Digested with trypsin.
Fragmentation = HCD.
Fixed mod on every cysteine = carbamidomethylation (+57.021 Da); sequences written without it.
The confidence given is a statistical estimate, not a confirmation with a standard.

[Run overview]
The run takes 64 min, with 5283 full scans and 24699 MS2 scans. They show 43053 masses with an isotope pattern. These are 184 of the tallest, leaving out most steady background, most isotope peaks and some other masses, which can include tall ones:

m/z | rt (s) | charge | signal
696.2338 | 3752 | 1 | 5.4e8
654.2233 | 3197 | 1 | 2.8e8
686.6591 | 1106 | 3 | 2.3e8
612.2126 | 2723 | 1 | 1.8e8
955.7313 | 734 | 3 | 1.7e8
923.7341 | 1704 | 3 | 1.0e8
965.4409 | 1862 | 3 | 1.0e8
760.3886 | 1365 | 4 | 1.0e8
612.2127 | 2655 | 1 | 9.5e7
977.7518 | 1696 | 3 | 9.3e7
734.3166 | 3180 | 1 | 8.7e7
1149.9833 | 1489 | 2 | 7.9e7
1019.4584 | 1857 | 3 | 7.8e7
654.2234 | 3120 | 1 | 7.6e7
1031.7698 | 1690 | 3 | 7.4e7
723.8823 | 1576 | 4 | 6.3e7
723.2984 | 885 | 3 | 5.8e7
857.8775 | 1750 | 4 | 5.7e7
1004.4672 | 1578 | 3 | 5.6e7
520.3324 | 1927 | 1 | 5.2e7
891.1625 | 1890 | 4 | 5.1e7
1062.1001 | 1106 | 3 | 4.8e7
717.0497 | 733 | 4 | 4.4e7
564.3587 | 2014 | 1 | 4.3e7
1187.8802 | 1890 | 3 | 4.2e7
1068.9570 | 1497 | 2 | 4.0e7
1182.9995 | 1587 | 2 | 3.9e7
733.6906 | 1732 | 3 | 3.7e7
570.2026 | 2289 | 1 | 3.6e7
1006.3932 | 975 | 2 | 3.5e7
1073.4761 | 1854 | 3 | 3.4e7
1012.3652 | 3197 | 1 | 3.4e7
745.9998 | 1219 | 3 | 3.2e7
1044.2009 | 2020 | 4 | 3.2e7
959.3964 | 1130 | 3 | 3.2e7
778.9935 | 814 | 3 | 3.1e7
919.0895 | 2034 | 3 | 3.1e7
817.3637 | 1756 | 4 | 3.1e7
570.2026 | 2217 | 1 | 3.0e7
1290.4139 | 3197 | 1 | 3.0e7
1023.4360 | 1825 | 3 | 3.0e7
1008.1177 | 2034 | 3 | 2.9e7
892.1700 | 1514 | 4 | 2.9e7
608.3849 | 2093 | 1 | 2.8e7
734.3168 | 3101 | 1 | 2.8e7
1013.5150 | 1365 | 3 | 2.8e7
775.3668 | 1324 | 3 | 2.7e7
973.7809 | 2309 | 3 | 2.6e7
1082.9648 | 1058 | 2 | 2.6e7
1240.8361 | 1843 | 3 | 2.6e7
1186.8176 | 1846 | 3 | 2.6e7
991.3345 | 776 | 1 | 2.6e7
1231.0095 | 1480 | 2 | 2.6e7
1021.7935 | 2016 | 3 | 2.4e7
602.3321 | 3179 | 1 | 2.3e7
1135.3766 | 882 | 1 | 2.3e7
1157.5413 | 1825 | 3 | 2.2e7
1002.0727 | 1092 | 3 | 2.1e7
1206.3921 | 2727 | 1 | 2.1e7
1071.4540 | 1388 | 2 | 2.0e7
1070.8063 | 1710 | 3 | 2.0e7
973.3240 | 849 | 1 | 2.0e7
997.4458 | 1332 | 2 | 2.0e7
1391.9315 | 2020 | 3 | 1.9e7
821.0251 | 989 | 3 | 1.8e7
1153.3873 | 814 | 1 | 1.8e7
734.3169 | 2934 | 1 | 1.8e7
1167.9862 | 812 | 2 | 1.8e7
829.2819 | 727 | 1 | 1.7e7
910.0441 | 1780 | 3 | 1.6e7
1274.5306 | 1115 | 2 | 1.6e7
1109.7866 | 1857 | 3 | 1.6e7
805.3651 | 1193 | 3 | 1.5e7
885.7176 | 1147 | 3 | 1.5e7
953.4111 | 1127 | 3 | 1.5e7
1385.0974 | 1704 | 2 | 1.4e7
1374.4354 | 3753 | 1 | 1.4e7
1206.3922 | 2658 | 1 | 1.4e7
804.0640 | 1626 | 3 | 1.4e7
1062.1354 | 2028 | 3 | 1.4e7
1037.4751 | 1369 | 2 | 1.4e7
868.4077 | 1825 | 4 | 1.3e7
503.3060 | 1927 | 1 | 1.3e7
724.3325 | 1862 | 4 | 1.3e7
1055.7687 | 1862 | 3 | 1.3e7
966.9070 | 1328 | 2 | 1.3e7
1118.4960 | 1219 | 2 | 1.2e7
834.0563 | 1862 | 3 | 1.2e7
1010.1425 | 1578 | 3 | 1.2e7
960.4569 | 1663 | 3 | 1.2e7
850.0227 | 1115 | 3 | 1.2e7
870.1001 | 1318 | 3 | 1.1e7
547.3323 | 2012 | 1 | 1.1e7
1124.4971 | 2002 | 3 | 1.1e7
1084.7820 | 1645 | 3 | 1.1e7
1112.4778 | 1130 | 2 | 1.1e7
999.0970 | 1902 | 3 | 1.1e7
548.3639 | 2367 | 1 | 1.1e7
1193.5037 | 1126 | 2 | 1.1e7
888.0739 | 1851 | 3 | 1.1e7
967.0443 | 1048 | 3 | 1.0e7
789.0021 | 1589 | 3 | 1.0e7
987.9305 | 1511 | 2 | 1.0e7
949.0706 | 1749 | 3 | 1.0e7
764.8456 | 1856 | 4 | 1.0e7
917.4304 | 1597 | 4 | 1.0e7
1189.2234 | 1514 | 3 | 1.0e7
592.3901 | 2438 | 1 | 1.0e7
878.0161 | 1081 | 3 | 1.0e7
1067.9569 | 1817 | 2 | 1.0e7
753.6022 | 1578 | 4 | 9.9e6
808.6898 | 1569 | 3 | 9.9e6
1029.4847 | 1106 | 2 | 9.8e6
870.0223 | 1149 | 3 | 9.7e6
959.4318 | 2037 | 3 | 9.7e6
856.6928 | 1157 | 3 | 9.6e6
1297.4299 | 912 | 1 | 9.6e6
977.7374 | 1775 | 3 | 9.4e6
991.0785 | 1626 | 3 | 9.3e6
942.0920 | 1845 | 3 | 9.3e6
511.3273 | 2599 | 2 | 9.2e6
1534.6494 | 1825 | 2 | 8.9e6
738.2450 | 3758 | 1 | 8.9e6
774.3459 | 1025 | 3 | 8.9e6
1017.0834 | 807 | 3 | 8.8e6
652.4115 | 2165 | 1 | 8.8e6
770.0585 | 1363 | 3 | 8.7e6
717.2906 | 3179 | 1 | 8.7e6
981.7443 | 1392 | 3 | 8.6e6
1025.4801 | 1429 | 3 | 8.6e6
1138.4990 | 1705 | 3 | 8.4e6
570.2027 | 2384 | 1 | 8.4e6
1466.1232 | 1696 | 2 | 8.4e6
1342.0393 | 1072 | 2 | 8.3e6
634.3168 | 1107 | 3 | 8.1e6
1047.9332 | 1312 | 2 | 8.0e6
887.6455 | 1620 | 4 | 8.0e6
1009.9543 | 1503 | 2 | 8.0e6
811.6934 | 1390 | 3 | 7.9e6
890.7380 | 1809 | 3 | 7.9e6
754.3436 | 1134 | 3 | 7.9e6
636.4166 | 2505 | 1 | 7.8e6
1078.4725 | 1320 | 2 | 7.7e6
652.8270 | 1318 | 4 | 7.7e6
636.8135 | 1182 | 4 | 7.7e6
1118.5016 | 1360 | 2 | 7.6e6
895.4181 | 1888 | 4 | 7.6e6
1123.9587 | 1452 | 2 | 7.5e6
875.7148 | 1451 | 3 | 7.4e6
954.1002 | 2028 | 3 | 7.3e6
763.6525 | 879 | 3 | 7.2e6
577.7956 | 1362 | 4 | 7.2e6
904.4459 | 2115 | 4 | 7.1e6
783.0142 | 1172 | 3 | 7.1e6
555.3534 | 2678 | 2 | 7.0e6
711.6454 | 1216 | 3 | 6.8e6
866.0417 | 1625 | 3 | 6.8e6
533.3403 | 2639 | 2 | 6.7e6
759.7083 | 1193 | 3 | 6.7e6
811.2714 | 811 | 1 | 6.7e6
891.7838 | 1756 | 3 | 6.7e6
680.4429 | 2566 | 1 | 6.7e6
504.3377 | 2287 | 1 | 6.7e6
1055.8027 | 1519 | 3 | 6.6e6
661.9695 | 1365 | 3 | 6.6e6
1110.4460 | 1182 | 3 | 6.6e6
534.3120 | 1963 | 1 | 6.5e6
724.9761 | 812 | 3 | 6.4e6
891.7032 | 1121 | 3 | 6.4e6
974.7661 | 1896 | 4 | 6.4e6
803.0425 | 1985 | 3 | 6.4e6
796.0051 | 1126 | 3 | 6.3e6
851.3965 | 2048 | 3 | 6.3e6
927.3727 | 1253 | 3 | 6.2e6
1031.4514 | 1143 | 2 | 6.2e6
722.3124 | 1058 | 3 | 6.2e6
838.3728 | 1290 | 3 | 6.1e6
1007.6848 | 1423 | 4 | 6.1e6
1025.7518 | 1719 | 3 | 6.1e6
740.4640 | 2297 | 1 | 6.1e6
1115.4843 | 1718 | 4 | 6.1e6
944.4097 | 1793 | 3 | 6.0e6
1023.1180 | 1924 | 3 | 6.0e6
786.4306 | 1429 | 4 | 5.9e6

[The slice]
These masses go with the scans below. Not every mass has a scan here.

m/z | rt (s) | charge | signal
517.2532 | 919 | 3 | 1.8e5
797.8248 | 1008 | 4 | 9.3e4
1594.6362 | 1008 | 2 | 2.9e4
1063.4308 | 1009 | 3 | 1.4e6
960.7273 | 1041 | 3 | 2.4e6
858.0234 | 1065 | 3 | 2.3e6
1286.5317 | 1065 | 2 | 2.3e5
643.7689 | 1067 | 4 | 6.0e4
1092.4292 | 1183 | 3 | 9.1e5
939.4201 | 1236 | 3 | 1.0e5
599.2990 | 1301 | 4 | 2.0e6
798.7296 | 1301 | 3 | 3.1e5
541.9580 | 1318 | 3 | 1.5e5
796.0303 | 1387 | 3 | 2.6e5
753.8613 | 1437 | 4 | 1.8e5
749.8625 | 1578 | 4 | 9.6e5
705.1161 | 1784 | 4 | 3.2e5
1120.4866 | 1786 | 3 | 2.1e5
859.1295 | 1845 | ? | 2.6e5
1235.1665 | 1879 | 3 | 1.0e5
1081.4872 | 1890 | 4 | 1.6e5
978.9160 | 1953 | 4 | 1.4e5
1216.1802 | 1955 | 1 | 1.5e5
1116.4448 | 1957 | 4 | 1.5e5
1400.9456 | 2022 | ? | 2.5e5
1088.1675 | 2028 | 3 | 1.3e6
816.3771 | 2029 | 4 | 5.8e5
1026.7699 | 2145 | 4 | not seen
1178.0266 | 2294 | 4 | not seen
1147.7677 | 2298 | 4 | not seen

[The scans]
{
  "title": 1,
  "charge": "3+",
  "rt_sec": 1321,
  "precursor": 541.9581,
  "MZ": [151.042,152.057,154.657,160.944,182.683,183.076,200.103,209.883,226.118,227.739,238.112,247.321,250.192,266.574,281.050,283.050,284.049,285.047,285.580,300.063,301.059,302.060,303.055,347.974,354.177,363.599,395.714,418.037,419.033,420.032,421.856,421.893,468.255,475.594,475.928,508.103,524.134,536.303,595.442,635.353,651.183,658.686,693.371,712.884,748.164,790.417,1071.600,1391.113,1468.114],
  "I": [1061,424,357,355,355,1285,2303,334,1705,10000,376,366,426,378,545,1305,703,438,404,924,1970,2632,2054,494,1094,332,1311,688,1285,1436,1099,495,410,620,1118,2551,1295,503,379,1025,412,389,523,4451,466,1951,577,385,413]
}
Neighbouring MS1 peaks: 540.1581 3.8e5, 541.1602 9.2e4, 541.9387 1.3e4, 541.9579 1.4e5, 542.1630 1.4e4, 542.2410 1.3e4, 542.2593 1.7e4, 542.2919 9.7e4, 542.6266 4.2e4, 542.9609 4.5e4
Best hit: AQPQQPLAPPQPSHK, 90%
Marked peaks: 468.26 y4; 693.37 y6; 790.42 y7; 395.71 y7++; 1071.60 y10; 536.30 y10++; 712.88 y13++; 475.59 y13+++; 200.10 b2; 354.18 y3-NH3; 226.12 y4-NH3++; 183.08 b2-NH3; 635.35 int. PQQPLA

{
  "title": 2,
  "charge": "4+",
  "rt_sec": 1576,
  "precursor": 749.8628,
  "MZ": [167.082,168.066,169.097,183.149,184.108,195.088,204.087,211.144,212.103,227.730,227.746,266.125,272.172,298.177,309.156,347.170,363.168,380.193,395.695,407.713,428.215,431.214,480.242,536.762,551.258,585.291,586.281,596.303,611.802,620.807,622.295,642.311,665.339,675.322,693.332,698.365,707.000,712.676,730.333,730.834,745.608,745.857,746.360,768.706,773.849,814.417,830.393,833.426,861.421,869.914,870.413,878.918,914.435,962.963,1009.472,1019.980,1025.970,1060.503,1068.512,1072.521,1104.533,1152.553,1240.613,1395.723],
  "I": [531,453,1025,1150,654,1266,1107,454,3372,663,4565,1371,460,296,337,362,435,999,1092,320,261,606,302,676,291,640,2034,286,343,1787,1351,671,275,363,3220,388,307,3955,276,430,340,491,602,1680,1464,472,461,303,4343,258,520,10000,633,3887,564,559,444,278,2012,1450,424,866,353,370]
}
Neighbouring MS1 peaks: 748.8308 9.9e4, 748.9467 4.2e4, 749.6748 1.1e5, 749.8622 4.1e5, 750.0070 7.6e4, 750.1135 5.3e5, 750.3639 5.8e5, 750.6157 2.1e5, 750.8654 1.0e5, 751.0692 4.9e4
Best hit: GHAPSTAAPAPNPAPLSSSMQPDEERQPR, 99%
Marked peaks: 272.17 y2; 814.42 y6; 407.71 y6++; 730.33 y12++; 773.85 y13++; 830.39 y14++; 878.92 y15++; 586.28 y15+++; 914.44 y16++; 962.96 y17++; 642.31 y17+++; 1019.98 y18++; 1068.51 y19++; 712.68 y19+++; 1152.55 y21++; 768.71 y21+++; 195.09 b2; 266.13 b3; 551.26 b6; 622.30 b7; 693.33 b8; 347.17 b8++; 395.70 b9++; 861.42 b10; 431.21 b10++; 1072.52 b12; 536.76 b12++; 585.29 b13++; 1240.61 b14; 620.81 b14++; 1009.47 y8-NH3; 869.91 y15-H2O++; 675.32 b8-H2O; 611.80 b14-H2O++; 665.34 a8; 833.43 a10; 745.61 precursor-NH3++++; 169.10 int. AP; 183.15 int. PL-CO; 184.11 int. PN-CO; 211.14 int. PL; 212.10 int. PN; 298.18 int. PLS; 309.16 int. PNP; 380.19 int. PAPN; 428.22 int. PSTAA; 730.83 y12++ isotope; 745.86 precursor-NH3++++ isotope; 870.41 y15-H2O++ isotope

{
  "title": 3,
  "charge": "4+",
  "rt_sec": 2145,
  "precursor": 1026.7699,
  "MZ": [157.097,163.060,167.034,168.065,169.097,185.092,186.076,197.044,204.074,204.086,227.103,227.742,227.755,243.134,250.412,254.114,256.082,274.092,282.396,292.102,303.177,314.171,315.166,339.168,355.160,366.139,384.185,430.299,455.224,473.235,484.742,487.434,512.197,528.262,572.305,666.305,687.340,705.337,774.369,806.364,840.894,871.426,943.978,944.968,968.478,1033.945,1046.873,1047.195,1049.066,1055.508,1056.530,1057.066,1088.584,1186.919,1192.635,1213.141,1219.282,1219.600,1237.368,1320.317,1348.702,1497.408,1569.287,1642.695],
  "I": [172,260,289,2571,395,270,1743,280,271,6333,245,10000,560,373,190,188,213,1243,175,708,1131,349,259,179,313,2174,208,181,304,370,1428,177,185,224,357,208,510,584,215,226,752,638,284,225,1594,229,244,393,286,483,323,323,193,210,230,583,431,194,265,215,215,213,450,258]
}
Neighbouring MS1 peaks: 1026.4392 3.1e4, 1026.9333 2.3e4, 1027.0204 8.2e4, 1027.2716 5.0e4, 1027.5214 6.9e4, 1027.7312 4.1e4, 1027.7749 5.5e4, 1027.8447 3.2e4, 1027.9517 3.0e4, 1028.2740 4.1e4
Best hit: LEAPPPPNLGSGLGTKPLPPYPTEPSSPEQSPPSPATDQR, 90%
Marked peaks: 303.18 y2; 687.34 y6; 774.37 y7; 871.43 y8; 968.48 y9; 484.74 y9++; 1055.51 y10; 528.26 y10++; 705.34 y13++; 840.89 y16++; 243.13 b2; 314.17 b3; 1049.07 b21++; 1056.53 b11-NH3; 1088.58 b22-H2O++; 315.17 int. LGSG; 355.16 int. PEQ

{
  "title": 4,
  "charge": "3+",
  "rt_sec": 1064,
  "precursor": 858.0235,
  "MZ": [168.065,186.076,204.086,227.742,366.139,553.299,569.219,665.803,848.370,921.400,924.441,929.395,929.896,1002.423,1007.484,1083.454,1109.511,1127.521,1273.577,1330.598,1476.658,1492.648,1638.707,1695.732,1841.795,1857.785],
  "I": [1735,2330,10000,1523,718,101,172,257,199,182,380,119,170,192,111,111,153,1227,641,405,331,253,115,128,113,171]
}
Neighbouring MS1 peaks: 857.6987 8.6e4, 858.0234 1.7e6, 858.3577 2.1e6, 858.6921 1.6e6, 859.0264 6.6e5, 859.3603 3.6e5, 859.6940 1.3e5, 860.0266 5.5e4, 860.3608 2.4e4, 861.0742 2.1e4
Best hit: unknown

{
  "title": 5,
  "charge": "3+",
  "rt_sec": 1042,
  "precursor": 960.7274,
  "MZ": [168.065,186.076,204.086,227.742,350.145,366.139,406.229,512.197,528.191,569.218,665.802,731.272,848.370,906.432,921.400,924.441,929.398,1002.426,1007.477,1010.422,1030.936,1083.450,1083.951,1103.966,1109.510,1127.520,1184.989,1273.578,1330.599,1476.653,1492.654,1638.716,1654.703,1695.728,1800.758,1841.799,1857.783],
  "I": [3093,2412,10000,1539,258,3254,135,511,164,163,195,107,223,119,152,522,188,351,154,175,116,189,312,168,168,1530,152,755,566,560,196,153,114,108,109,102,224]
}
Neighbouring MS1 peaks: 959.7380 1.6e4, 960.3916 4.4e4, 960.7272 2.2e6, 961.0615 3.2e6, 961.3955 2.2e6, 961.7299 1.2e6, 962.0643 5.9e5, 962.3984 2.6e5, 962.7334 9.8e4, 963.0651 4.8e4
Best hit: none found

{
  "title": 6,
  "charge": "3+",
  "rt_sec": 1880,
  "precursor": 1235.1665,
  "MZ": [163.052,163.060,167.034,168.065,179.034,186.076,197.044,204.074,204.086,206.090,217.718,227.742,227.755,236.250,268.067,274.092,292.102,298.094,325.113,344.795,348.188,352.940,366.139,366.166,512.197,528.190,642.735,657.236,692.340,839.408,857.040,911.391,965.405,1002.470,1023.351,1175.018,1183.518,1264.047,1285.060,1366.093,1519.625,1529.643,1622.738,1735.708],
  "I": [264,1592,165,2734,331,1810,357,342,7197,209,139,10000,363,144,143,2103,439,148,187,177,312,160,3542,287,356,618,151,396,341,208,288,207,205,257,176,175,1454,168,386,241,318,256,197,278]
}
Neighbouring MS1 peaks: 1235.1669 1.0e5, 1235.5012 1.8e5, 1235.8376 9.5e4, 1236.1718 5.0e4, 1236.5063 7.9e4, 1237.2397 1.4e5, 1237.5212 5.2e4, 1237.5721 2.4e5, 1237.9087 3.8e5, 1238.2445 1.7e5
Best hit: ITNVSEEDSGEYFCLASNK, glycosylated (about 1541 Da of glycan, composition uncertain), 90%
Marked peaks: 348.19 y3; 692.34 y6; 839.41 y7; 1002.47 y8; 1519.63 y13; 1735.71 y15; 168.07 ox HexNAc-2H2O; 186.08 ox HexNAc-H2O; 204.09 ox HexNAc; 366.14 ox HexHexNAc; 528.19 ox Hex2HexNAc; 857.04 Y2+++; 1183.52 Y1++; 1285.06 Y2++; 1366.09 Y3++

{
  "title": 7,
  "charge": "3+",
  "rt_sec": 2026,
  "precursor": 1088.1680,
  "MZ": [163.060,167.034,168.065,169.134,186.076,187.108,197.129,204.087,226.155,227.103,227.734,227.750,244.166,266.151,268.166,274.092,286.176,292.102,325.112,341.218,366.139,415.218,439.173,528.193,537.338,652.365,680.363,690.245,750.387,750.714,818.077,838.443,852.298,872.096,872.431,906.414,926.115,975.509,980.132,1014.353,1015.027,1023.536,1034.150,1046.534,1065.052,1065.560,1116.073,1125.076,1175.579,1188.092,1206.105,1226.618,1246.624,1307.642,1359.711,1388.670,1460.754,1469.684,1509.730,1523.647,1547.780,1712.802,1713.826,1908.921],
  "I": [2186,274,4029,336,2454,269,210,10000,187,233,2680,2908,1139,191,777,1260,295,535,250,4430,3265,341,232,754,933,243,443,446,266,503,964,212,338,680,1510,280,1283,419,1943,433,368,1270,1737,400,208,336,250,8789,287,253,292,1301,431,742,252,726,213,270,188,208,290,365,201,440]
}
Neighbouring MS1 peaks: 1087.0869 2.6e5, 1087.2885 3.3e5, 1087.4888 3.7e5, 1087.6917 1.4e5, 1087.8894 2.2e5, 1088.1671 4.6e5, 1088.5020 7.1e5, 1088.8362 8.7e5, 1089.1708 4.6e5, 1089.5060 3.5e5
Best hit: VSVVNSTLAEAHWDPVPPK carrying about 1216 Da of N-glycan of unsettled composition, 90%
Marked peaks: 244.17 y2; 341.22 y3; 537.34 y5; 652.37 y6; 838.44 y7; 975.51 y8; 1046.53 y9; 1175.58 y10; 1246.62 y11; 1359.71 y12; 680.36 y12++; 1460.75 y13; 1547.78 y14; 187.11 b2; 286.18 b3; 1509.73 b14; 226.16 y2-H2O; 872.43 y16-NH3++; 268.17 b3-H2O; 168.07 ox HexNAc-2H2O; 186.08 ox HexNAc-H2O; 204.09 ox HexNAc; 366.14 ox HexHexNAc; 528.19 ox Hex2HexNAc; 750.39 Y1+++; 818.08 Y2+++; 872.10 Y3+++; 926.12 Y4+++; 980.13 Y5+++; 1023.54 Y0++; 1125.08 Y1++; 1226.62 Y2++; 1307.64 Y3++; 1388.67 Y4++; 1469.68 Y5++; 169.13 int. PV-CO; 197.13 int. PV; 415.22 int. TLAE; 439.17 int. HWD

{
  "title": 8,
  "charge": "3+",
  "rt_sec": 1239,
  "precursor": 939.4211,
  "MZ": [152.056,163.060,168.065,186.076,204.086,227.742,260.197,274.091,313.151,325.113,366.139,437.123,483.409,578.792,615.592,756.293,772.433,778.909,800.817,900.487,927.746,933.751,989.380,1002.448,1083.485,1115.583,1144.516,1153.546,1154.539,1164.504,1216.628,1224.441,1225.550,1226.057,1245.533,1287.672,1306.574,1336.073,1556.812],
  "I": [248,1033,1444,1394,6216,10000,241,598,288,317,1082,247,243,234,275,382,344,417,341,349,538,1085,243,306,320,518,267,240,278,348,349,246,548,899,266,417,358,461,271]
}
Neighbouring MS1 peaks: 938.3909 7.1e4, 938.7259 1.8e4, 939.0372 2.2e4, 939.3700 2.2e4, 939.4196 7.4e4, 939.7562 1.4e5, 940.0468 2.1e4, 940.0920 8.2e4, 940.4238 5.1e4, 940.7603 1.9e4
Best hit: M[Oxidation]AEESSSSSSSSSPTAATSQQQQQQLK, 90%
Marked peaks: 260.20 y2; 772.43 y6; 900.49 y7; 1115.58 y9; 1216.63 y10; 1287.67 y11; 1556.81 y14; 778.91 y14++; 1226.06 y24-H2O++; 933.75 precursor-NH3+++

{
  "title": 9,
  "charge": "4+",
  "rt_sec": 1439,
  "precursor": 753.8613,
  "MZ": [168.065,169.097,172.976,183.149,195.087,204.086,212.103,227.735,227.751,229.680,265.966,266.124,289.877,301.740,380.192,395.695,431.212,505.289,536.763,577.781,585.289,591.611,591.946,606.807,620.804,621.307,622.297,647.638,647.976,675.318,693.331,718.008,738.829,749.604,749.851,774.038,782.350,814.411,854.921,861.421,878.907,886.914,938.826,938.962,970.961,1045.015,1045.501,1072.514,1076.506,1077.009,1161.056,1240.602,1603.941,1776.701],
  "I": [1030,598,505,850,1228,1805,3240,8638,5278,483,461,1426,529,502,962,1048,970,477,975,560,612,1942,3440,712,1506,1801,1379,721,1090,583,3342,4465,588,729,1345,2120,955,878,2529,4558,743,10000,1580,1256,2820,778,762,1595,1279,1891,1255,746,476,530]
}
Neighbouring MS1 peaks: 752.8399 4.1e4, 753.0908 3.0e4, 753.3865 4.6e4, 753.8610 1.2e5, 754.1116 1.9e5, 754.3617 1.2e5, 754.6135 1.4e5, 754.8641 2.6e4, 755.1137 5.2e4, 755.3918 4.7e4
Relative to scan 2, this peptide measures about 15.99 Da heavier. Recurring here: scan 2's b10, b10++, b12, b12++, b13++, b14, b14++ and y6. Moved by the same mass, divided by the ion's charge: that scan's y15++ to 886.91, y15+++ to 591.61, y17++ to 970.96, y17+++ to 647.64, y19++ to 1076.51.
Best hit: GHAPSTAAPAPNPAPLSSSM[Oxidation]QPDEERQPR, 90%
Marked peaks: 814.41 y6; 577.78 y9++; 886.91 y15++; 591.61 y15+++; 970.96 y17++; 647.64 y17+++; 1076.51 y19++; 718.01 y19+++; 774.04 y21+++; 195.09 b2; 266.12 b3; 622.30 b7; 693.33 b8; 395.70 b9++; 861.42 b10; 431.21 b10++; 1072.51 b12; 536.76 b12++; 585.29 b13++; 1240.60 b14; 620.80 b14++; 938.96 y17-CH4SO++; 675.32 b8-H2O; 749.60 precursor-NH3++++; 169.10 int. AP; 212.10 int. PN; 380.19 int. PAPN; 591.95 y15+++ isotope; 621.31 b14++ isotope; 647.98 y17+++ isotope; 749.85 precursor-NH3++++ isotope; 1077.01 y19++ isotope

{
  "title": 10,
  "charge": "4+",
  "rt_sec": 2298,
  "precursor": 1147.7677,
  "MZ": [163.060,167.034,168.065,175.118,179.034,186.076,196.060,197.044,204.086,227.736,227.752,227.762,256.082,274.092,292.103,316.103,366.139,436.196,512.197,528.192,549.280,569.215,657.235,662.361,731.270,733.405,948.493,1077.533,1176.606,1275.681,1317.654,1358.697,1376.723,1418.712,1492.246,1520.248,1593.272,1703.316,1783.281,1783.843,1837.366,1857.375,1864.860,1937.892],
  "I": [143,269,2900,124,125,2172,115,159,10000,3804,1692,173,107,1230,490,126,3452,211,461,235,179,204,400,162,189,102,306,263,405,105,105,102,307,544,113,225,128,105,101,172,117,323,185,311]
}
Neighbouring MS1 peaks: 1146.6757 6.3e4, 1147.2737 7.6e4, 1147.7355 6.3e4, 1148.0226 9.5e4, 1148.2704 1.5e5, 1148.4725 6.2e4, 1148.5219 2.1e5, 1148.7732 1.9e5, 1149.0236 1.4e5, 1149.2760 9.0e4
Best hit: GSQGQFPLTQNVTVVEGGTAILTCR carrying about 1955 Da of N-glycan of unsettled composition, 90%
Marked peaks: 175.12 y1; 436.20 y3; 549.28 y4; 662.36 y5; 733.41 y6; 948.49 y9; 1077.53 y10; 1176.61 y11; 1275.68 y12; 1376.72 y13; 168.07 ox HexNAc-2H2O; 186.08 ox HexNAc-H2O; 204.09 ox HexNAc; 274.09 ox NeuAc-H2O; 292.10 ox NeuAc; 366.14 ox HexHexNAc; 528.19 ox Hex2HexNAc; 657.24 ox HexHexNAcNeuAc; 1418.71 Y1++; 1520.25 Y2++

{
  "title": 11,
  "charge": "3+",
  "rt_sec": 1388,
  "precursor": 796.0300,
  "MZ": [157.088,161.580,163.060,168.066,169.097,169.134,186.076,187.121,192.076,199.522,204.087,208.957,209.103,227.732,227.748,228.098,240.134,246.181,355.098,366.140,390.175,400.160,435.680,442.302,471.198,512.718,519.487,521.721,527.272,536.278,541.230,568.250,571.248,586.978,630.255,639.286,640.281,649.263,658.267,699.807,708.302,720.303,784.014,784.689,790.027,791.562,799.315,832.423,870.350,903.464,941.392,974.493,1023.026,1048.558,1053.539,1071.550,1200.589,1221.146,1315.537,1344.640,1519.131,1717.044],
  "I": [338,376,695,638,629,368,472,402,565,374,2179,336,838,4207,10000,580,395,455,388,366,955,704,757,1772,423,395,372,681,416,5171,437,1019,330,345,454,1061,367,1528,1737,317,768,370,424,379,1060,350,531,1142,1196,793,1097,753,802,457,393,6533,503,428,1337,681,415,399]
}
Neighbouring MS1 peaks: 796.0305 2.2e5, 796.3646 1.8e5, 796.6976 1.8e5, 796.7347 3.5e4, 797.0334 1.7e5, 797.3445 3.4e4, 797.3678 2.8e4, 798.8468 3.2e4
Best hit: AHSSGGAACAATGSEPAATCEPVVK, 99%
Marked peaks: 246.18 y2; 442.30 y4; 832.42 y7; 903.46 y8; 974.49 y9; 1071.55 y10; 536.28 y10++; 1200.59 y11; 1344.64 y13; 209.10 b2; 568.25 b7; 639.29 b8; 799.32 b9; 400.16 b9++; 870.35 b10; 435.68 b10++; 941.39 b11; 471.20 b11++; 521.72 b12++; 1315.54 b15; 658.27 b15++; 1053.54 y10-H2O; 527.27 y10-H2O++; 512.72 b12-H2O++; 541.23 b13-H2O++; 649.26 b15-H2O++; 790.03 precursor-H2O+++; 169.10 int. PA; 240.13 int. PAA; 630.26 int. PAATCE

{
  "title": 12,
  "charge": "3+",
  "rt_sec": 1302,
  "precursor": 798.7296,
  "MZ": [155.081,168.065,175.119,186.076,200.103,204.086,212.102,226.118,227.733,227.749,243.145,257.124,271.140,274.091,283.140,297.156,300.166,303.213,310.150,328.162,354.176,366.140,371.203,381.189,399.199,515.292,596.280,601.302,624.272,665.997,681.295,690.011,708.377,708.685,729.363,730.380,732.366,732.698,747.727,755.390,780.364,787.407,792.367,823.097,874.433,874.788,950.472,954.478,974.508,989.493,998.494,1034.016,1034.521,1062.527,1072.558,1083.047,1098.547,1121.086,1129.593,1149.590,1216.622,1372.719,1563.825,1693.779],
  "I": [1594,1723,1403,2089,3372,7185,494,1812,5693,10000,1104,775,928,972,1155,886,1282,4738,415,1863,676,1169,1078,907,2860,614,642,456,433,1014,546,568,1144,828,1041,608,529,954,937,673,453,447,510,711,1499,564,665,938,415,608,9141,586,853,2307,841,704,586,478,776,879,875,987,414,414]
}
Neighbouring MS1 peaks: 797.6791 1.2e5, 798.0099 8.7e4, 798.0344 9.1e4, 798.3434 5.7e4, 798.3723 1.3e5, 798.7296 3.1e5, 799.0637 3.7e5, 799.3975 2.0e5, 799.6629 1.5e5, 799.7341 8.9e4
Best hit: GAAAGAPSSSGAHGVSGVVSGGSAPDKR, 99%
Marked peaks: 175.12 y1; 303.21 y2; 515.29 y4; 730.38 y7; 787.41 y8; 874.43 y9; 1072.56 y11; 1129.59 y12; 1216.62 y13; 1372.72 y15; 755.39 y16++; 998.49 y22++; 1034.02 y23++; 1062.53 y24++; 732.37 y25+++; 200.10 b3; 271.14 b4; 328.16 b5; 399.20 b6; 989.49 y22-H2O++; 310.15 b5-H2O; 381.19 b6-H2O; 243.15 a4; 300.17 a5; 371.20 a6; 226.12 int. GAP; 297.16 int. AGAP; 732.70 y25+++ isotope; 1034.52 y23++ isotope

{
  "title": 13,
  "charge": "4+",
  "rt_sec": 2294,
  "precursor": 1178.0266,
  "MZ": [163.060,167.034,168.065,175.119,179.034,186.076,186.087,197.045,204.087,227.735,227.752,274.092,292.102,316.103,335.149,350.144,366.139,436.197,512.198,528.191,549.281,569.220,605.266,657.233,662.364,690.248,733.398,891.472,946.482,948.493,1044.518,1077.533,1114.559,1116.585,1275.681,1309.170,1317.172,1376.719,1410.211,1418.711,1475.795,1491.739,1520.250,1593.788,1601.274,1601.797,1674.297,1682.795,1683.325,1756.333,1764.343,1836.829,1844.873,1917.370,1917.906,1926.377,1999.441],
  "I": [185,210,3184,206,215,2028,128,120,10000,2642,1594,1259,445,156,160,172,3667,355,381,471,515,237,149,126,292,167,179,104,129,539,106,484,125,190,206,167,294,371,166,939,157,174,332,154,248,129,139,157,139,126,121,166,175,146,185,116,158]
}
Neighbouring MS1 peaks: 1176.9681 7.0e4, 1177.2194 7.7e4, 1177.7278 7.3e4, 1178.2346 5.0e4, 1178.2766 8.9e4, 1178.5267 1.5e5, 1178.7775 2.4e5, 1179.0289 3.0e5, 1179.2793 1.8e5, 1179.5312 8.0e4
Best hit: GSQGQFPLTQNVTVVEGGTAILTCR carrying about 2076 Da of N-glycan of unsettled composition, 90%
Marked peaks: 175.12 y1; 335.15 y2; 436.20 y3; 549.28 y4; 662.36 y5; 733.40 y6; 891.47 y8; 948.49 y9; 1077.53 y10; 1275.68 y12; 1376.72 y13; 1475.80 y14; 605.27 b6; 1044.52 b10; 168.07 ox HexNAc-2H2O; 186.08 ox HexNAc-H2O; 204.09 ox HexNAc; 274.09 ox NeuAc-H2O; 292.10 ox NeuAc; 366.14 ox HexHexNAc; 528.19 ox Hex2HexNAc; 657.23 ox HexHexNAcNeuAc; 1317.17 Y0++; 1418.71 Y1++; 1520.25 Y2++; 1601.27 Y3++; 186.09 int. QG

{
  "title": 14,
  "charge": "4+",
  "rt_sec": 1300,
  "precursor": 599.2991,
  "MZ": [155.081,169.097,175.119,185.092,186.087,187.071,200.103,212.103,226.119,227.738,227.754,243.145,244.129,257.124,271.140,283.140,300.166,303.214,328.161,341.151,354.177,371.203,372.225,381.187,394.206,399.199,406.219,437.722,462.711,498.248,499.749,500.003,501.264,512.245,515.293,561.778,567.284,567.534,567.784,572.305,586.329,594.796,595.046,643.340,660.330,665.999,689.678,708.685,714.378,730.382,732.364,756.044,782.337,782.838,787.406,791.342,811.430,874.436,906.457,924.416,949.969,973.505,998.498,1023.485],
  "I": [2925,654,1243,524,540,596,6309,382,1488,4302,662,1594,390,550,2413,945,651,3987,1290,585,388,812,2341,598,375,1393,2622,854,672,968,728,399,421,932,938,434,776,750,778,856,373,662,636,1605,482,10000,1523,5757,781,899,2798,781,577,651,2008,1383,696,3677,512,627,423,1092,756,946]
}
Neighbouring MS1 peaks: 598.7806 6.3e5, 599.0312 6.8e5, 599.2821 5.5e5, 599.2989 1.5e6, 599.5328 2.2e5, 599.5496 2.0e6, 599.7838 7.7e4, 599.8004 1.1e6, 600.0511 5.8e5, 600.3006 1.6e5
Same neutral mass as scan 12, in a different charge state and at about the same time. Recurring here: scan 12's y1, y2, y4, y7, y8, y9, y22++ and y25+++.
Best hit: GAAAGAPSSSGAHGVSGVVSGGSAPDKR, 99%
Marked peaks: 175.12 y1; 303.21 y2; 515.29 y4; 586.33 y5; 730.38 y7; 787.41 y8; 394.21 y8++; 874.44 y9; 437.72 y9++; 973.51 y10; 906.46 y20++; 949.97 y21++; 998.50 y22++; 666.00 y22+++; 689.68 y23+++; 708.69 y24+++; 732.36 y25+++; 756.04 y26+++; 567.28 y26++++; 200.10 b3; 271.14 b4; 328.16 b5; 399.20 b6; 381.19 b6-H2O; 243.15 a4; 300.17 a5; 371.20 a6; 594.80 precursor-H2O++++; 595.05 precursor-NH3++++; 169.10 int. AP; 185.09 int. PS; 226.12 int. GAP; 244.13 int. DK; 567.53 y26++++ isotope; 567.78 y26++++ 2nd isotope

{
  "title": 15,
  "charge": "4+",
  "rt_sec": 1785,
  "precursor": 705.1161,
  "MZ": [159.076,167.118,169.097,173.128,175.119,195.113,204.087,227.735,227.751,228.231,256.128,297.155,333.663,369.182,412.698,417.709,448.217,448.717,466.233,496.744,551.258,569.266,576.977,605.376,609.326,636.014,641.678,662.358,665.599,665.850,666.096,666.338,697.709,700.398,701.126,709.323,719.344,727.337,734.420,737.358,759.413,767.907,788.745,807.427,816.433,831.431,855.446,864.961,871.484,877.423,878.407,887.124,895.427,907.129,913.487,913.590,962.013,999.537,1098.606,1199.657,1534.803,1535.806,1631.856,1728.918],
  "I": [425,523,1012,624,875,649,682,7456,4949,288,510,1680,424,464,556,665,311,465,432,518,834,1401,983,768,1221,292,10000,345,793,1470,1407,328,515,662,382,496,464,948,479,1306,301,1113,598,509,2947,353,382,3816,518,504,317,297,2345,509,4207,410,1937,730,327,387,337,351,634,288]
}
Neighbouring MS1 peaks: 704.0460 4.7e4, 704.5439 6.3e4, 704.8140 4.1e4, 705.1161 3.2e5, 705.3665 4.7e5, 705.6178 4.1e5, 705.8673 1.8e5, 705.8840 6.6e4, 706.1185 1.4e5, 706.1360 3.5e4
Best hit: SAPAQGGSAPAPPPPPTHTVQHEGFLLR, 99%
Marked peaks: 175.12 y1; 605.38 y5; 734.42 y6; 871.48 y7; 999.54 y8; 1098.61 y9; 1199.66 y10; 1534.80 y13; 767.91 y13++; 1631.86 y14; 816.43 y14++; 1728.92 y15; 864.96 y15++; 576.98 y15+++; 913.49 y16++; 609.33 y16+++; 962.01 y17++; 641.68 y17+++; 697.71 y19+++; 887.12 y26+++; 665.60 y26++++; 159.08 b2; 256.13 b3; 569.27 b7; 727.34 b9; 895.43 b11; 807.43 y14-H2O++; 551.26 b7-H2O; 709.32 b9-H2O; 877.42 b11-H2O; 878.41 b11-NH3; 167.12 int. PP-CO; 169.10 int. AP; 195.11 int. PP; 297.16 int. PAQ; 665.85 y26++++ isotope; 666.10 y26++++ 2nd isotope; 1535.81 y13 isotope

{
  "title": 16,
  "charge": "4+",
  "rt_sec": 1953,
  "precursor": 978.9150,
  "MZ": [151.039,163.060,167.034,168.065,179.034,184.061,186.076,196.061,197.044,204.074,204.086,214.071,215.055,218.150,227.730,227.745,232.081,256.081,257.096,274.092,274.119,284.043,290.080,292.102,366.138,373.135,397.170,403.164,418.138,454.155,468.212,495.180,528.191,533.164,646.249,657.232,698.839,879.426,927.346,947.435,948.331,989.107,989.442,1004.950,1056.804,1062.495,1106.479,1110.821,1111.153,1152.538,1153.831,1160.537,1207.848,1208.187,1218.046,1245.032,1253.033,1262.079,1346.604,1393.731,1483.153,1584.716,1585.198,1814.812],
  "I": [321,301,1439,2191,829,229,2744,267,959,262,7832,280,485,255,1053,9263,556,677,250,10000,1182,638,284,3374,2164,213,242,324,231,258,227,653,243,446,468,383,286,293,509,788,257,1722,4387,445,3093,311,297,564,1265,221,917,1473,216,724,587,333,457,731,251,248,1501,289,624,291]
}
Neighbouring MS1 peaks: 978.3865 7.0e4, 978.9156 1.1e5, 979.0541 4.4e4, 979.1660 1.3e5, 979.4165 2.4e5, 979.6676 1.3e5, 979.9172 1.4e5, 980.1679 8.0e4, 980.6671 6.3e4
Best hit: unknown

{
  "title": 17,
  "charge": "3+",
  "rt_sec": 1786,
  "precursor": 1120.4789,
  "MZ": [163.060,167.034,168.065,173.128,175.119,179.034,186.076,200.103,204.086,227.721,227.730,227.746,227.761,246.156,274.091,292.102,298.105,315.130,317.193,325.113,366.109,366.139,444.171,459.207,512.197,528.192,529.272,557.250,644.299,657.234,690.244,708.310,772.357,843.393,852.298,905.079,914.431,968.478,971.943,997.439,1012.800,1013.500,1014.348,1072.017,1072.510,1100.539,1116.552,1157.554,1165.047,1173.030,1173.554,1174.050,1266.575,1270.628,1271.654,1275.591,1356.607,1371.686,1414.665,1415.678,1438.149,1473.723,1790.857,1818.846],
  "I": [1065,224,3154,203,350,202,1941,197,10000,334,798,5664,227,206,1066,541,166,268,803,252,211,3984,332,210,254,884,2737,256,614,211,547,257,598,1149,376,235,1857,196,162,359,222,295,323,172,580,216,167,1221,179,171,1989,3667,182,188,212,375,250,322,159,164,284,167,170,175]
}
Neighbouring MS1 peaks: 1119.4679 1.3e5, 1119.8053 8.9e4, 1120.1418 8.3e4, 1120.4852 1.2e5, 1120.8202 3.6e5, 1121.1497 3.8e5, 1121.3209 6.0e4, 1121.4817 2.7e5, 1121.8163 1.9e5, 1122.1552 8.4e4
Best hit: EDAQINTTIGSVAAQDPDAAR with an N-glycan of about 1216 Da, composition not settled, 90%
Marked peaks: 175.12 y1; 246.16 y2; 317.19 y3; 529.27 y5; 644.30 y6; 843.39 y8; 914.43 y9; 1013.50 y10; 1100.54 y11; 1157.55 y12; 1270.63 y13; 444.17 b4; 557.25 b5; 1371.69 b14; 298.11 b3-H2O; 968.48 b9-H2O; 168.07 ox HexNAc-2H2O; 186.08 ox HexNAc-H2O; 204.09 ox HexNAc; 366.14 ox HexHexNAc; 528.19 ox Hex2HexNAc; 1072.02 Y0++; 1173.55 Y1++; 200.10 int. AQ; 315.13 int. DAQ; 1174.05 Y1++ isotope

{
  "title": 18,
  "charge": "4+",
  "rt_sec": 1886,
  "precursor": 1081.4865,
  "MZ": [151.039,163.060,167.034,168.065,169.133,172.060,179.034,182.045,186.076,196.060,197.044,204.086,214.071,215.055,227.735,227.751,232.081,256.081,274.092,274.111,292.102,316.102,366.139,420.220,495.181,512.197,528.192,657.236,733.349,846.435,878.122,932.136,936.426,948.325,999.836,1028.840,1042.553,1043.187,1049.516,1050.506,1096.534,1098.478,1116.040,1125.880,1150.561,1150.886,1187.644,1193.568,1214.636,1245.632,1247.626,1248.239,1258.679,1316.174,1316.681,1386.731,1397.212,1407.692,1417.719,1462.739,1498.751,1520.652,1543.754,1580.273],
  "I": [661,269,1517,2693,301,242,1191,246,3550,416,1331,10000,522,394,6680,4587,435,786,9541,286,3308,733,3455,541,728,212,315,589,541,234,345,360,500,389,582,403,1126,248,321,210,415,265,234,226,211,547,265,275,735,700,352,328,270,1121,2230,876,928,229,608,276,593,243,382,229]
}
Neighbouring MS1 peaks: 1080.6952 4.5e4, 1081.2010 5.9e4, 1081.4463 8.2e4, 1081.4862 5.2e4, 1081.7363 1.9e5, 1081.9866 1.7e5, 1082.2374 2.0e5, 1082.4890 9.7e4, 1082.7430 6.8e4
Best hit: no peptide assigned

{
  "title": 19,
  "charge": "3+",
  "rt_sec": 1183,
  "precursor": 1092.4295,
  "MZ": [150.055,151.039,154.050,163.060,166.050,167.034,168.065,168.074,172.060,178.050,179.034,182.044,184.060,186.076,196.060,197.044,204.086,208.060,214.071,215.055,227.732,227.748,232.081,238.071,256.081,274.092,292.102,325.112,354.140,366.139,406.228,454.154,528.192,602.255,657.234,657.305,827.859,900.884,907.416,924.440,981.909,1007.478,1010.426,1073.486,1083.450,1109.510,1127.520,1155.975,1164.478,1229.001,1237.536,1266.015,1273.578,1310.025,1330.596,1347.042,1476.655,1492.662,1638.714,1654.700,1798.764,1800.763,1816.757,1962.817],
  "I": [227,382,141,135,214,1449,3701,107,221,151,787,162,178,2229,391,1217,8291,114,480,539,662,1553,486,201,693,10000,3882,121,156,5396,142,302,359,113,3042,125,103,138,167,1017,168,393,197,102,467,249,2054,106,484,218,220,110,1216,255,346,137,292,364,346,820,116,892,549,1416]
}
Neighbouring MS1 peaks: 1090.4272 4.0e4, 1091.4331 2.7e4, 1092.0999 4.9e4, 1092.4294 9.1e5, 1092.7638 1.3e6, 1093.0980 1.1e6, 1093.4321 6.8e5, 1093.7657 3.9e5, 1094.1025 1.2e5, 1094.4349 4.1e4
Best hit: none found

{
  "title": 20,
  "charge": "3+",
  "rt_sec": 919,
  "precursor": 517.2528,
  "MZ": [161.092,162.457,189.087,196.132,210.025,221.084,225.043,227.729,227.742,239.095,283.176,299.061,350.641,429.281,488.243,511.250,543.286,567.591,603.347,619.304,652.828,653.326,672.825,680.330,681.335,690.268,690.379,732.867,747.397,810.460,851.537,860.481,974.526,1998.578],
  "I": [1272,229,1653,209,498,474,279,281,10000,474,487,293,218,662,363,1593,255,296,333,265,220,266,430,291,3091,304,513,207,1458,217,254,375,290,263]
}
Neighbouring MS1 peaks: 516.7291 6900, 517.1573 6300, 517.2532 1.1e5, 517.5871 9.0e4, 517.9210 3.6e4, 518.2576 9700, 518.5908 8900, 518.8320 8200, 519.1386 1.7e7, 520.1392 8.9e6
Best hit: STGDSQNLGSSSPGKK, 99%
Marked peaks: 429.28 y4; 603.35 y6; 690.38 y7; 747.40 y8; 860.48 y9; 974.53 y10; 652.83 y13++; 681.34 y14++; 488.24 y15+++; 189.09 b2; 690.27 b7; 543.29 y11-NH3++; 672.83 y14-NH3++; 161.09 a2; 511.25 precursor-H2O+++; 283.18 int. PGK; 653.33 y13++ isotope

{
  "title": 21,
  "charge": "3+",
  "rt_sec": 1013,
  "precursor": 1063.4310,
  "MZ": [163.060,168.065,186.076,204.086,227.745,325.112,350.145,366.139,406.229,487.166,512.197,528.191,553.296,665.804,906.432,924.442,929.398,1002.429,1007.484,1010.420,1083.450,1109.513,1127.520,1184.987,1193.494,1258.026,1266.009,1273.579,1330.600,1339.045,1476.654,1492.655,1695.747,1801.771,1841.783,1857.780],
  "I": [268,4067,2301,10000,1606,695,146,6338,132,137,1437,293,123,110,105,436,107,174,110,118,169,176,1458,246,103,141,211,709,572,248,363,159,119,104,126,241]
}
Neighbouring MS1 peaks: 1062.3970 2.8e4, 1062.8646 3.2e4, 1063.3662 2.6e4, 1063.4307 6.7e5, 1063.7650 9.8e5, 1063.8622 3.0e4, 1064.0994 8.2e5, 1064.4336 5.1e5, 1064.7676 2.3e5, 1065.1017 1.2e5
Best hit: EQNFTSAK plus an N-glycan near 2264 Da; its composition is open, 90%
Marked peaks: 406.23 y4; 553.30 y5; 168.07 ox HexNAc-2H2O; 186.08 ox HexNAc-H2O; 204.09 ox HexNAc; 366.14 ox HexHexNAc; 512.20 ox HexHexNAcFuc; 528.19 ox Hex2HexNAc; 665.80 Y2++; 924.44 Y0; 1127.52 Y1; 1273.58 Y1+Fuc; 1330.60 Y2; 1476.65 Y2+Fuc; 1492.66 Y3

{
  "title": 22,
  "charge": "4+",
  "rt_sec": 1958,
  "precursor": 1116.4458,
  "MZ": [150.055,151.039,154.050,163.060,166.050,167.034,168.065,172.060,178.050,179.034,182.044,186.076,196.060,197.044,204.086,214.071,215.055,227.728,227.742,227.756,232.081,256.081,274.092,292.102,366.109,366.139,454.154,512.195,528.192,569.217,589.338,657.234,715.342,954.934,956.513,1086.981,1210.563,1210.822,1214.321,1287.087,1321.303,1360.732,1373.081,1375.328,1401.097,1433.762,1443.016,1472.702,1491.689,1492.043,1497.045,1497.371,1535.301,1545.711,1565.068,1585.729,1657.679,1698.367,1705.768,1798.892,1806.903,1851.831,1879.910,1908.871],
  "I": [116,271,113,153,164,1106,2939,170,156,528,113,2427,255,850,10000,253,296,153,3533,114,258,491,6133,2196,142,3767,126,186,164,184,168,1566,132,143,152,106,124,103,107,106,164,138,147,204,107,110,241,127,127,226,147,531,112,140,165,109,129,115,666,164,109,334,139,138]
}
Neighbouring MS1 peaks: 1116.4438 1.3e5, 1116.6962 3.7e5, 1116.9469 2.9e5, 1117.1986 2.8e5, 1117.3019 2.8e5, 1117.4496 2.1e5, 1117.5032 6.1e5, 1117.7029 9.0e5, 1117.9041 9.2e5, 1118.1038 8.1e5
Best hit: unassigned

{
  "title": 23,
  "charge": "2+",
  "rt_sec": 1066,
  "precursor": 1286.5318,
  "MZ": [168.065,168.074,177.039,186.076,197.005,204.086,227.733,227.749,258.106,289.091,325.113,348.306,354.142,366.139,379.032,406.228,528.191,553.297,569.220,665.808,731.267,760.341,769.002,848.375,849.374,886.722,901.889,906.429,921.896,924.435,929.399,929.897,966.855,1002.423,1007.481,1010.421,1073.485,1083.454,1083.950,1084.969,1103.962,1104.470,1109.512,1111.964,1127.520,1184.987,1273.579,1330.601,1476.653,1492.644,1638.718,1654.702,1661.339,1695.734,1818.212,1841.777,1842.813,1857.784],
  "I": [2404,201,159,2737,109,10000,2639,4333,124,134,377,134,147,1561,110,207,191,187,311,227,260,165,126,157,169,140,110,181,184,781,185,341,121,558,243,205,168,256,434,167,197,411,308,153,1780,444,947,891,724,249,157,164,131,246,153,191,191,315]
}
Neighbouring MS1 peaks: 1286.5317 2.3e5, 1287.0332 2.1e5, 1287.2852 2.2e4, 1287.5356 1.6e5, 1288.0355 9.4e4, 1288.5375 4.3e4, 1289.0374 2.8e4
Best hit: EQN[Glycan:HexNAc5Hex3Fuc1]FTSAK, 90%
Marked peaks: 406.23 y4; 553.30 y5; 258.11 b2; 354.14 b3-H2O; 760.34 b7-H2O; 168.07 ox HexNAc-2H2O; 186.08 ox HexNAc-H2O; 204.09 ox HexNAc; 366.14 ox HexHexNAc; 528.19 ox Hex2HexNAc; 665.81 Y2++; 924.44 Y0; 1127.52 Y1; 1273.58 Y1+Fuc; 1330.60 Y2; 1476.65 Y2+Fuc; 1492.64 Y3; 1654.70 Y4

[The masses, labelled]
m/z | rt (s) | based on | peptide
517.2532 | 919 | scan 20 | STGDSQNLGSSSPGKK
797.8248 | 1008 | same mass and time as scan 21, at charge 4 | EQNFTSAK with an N-glycan of about 2264 Da, composition not settled
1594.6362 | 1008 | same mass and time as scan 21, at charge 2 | EQNFTSAK, glycosylated (about 2264 Da of glycan, composition uncertain)
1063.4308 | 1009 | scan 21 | EQNFTSAK with an N-glycan of about 2264 Da, composition not settled
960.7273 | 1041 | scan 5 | unassigned
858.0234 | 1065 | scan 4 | unassigned
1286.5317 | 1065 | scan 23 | EQN[Glycan:HexNAc5Hex3Fuc1]FTSAK
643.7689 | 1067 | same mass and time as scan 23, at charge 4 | EQN[Glycan:HexNAc5Hex3Fuc1]FTSAK
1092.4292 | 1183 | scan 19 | unassigned
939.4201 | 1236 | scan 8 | M[Oxidation]AEESSSSSSSSSPTAATSQQQQQQLK
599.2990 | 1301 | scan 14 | GAAAGAPSSSGAHGVSGVVSGGSAPDKR
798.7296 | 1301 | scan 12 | GAAAGAPSSSGAHGVSGVVSGGSAPDKR
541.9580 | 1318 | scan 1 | AQPQQPLAPPQPSHK
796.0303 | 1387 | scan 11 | AHSSGGAACAATGSEPAATCEPVVK
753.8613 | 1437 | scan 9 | GHAPSTAAPAPNPAPLSSSM[Oxidation]QPDEERQPR
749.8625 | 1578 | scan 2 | GHAPSTAAPAPNPAPLSSSMQPDEERQPR
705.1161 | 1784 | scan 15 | SAPAQGGSAPAPPPPPTHTVQHEGFLLR
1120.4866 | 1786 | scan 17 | EDAQINTTIGSVAAQDPDAAR plus an N-glycan near 1216 Da; its composition is open
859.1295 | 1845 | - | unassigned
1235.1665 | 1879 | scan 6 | ITNVSEEDSGEYFCLASNK with an N-glycan of about 1541 Da, composition not settled
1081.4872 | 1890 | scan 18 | unassigned
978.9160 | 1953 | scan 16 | unassigned
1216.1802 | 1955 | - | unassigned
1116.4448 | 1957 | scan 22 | unassigned
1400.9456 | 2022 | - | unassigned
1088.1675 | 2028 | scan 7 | VSVVNSTLAEAHWDPVPPK plus an N-glycan near 1216 Da; its composition is open
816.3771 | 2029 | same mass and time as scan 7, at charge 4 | VSVVNSTLAEAHWDPVPPK plus an N-glycan near 1216 Da; its composition is open
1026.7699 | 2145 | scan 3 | LEAPPPPNLGSGLGTKPLPPYPTEPSSPEQSPPSPATDQR
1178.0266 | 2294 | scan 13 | GSQGQFPLTQNVTVVEGGTAILTCR plus an N-glycan near 2076 Da; its composition is open
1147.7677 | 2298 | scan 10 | GSQGQFPLTQNVTVVEGGTAILTCR carrying about 1955 Da of N-glycan of unsettled composition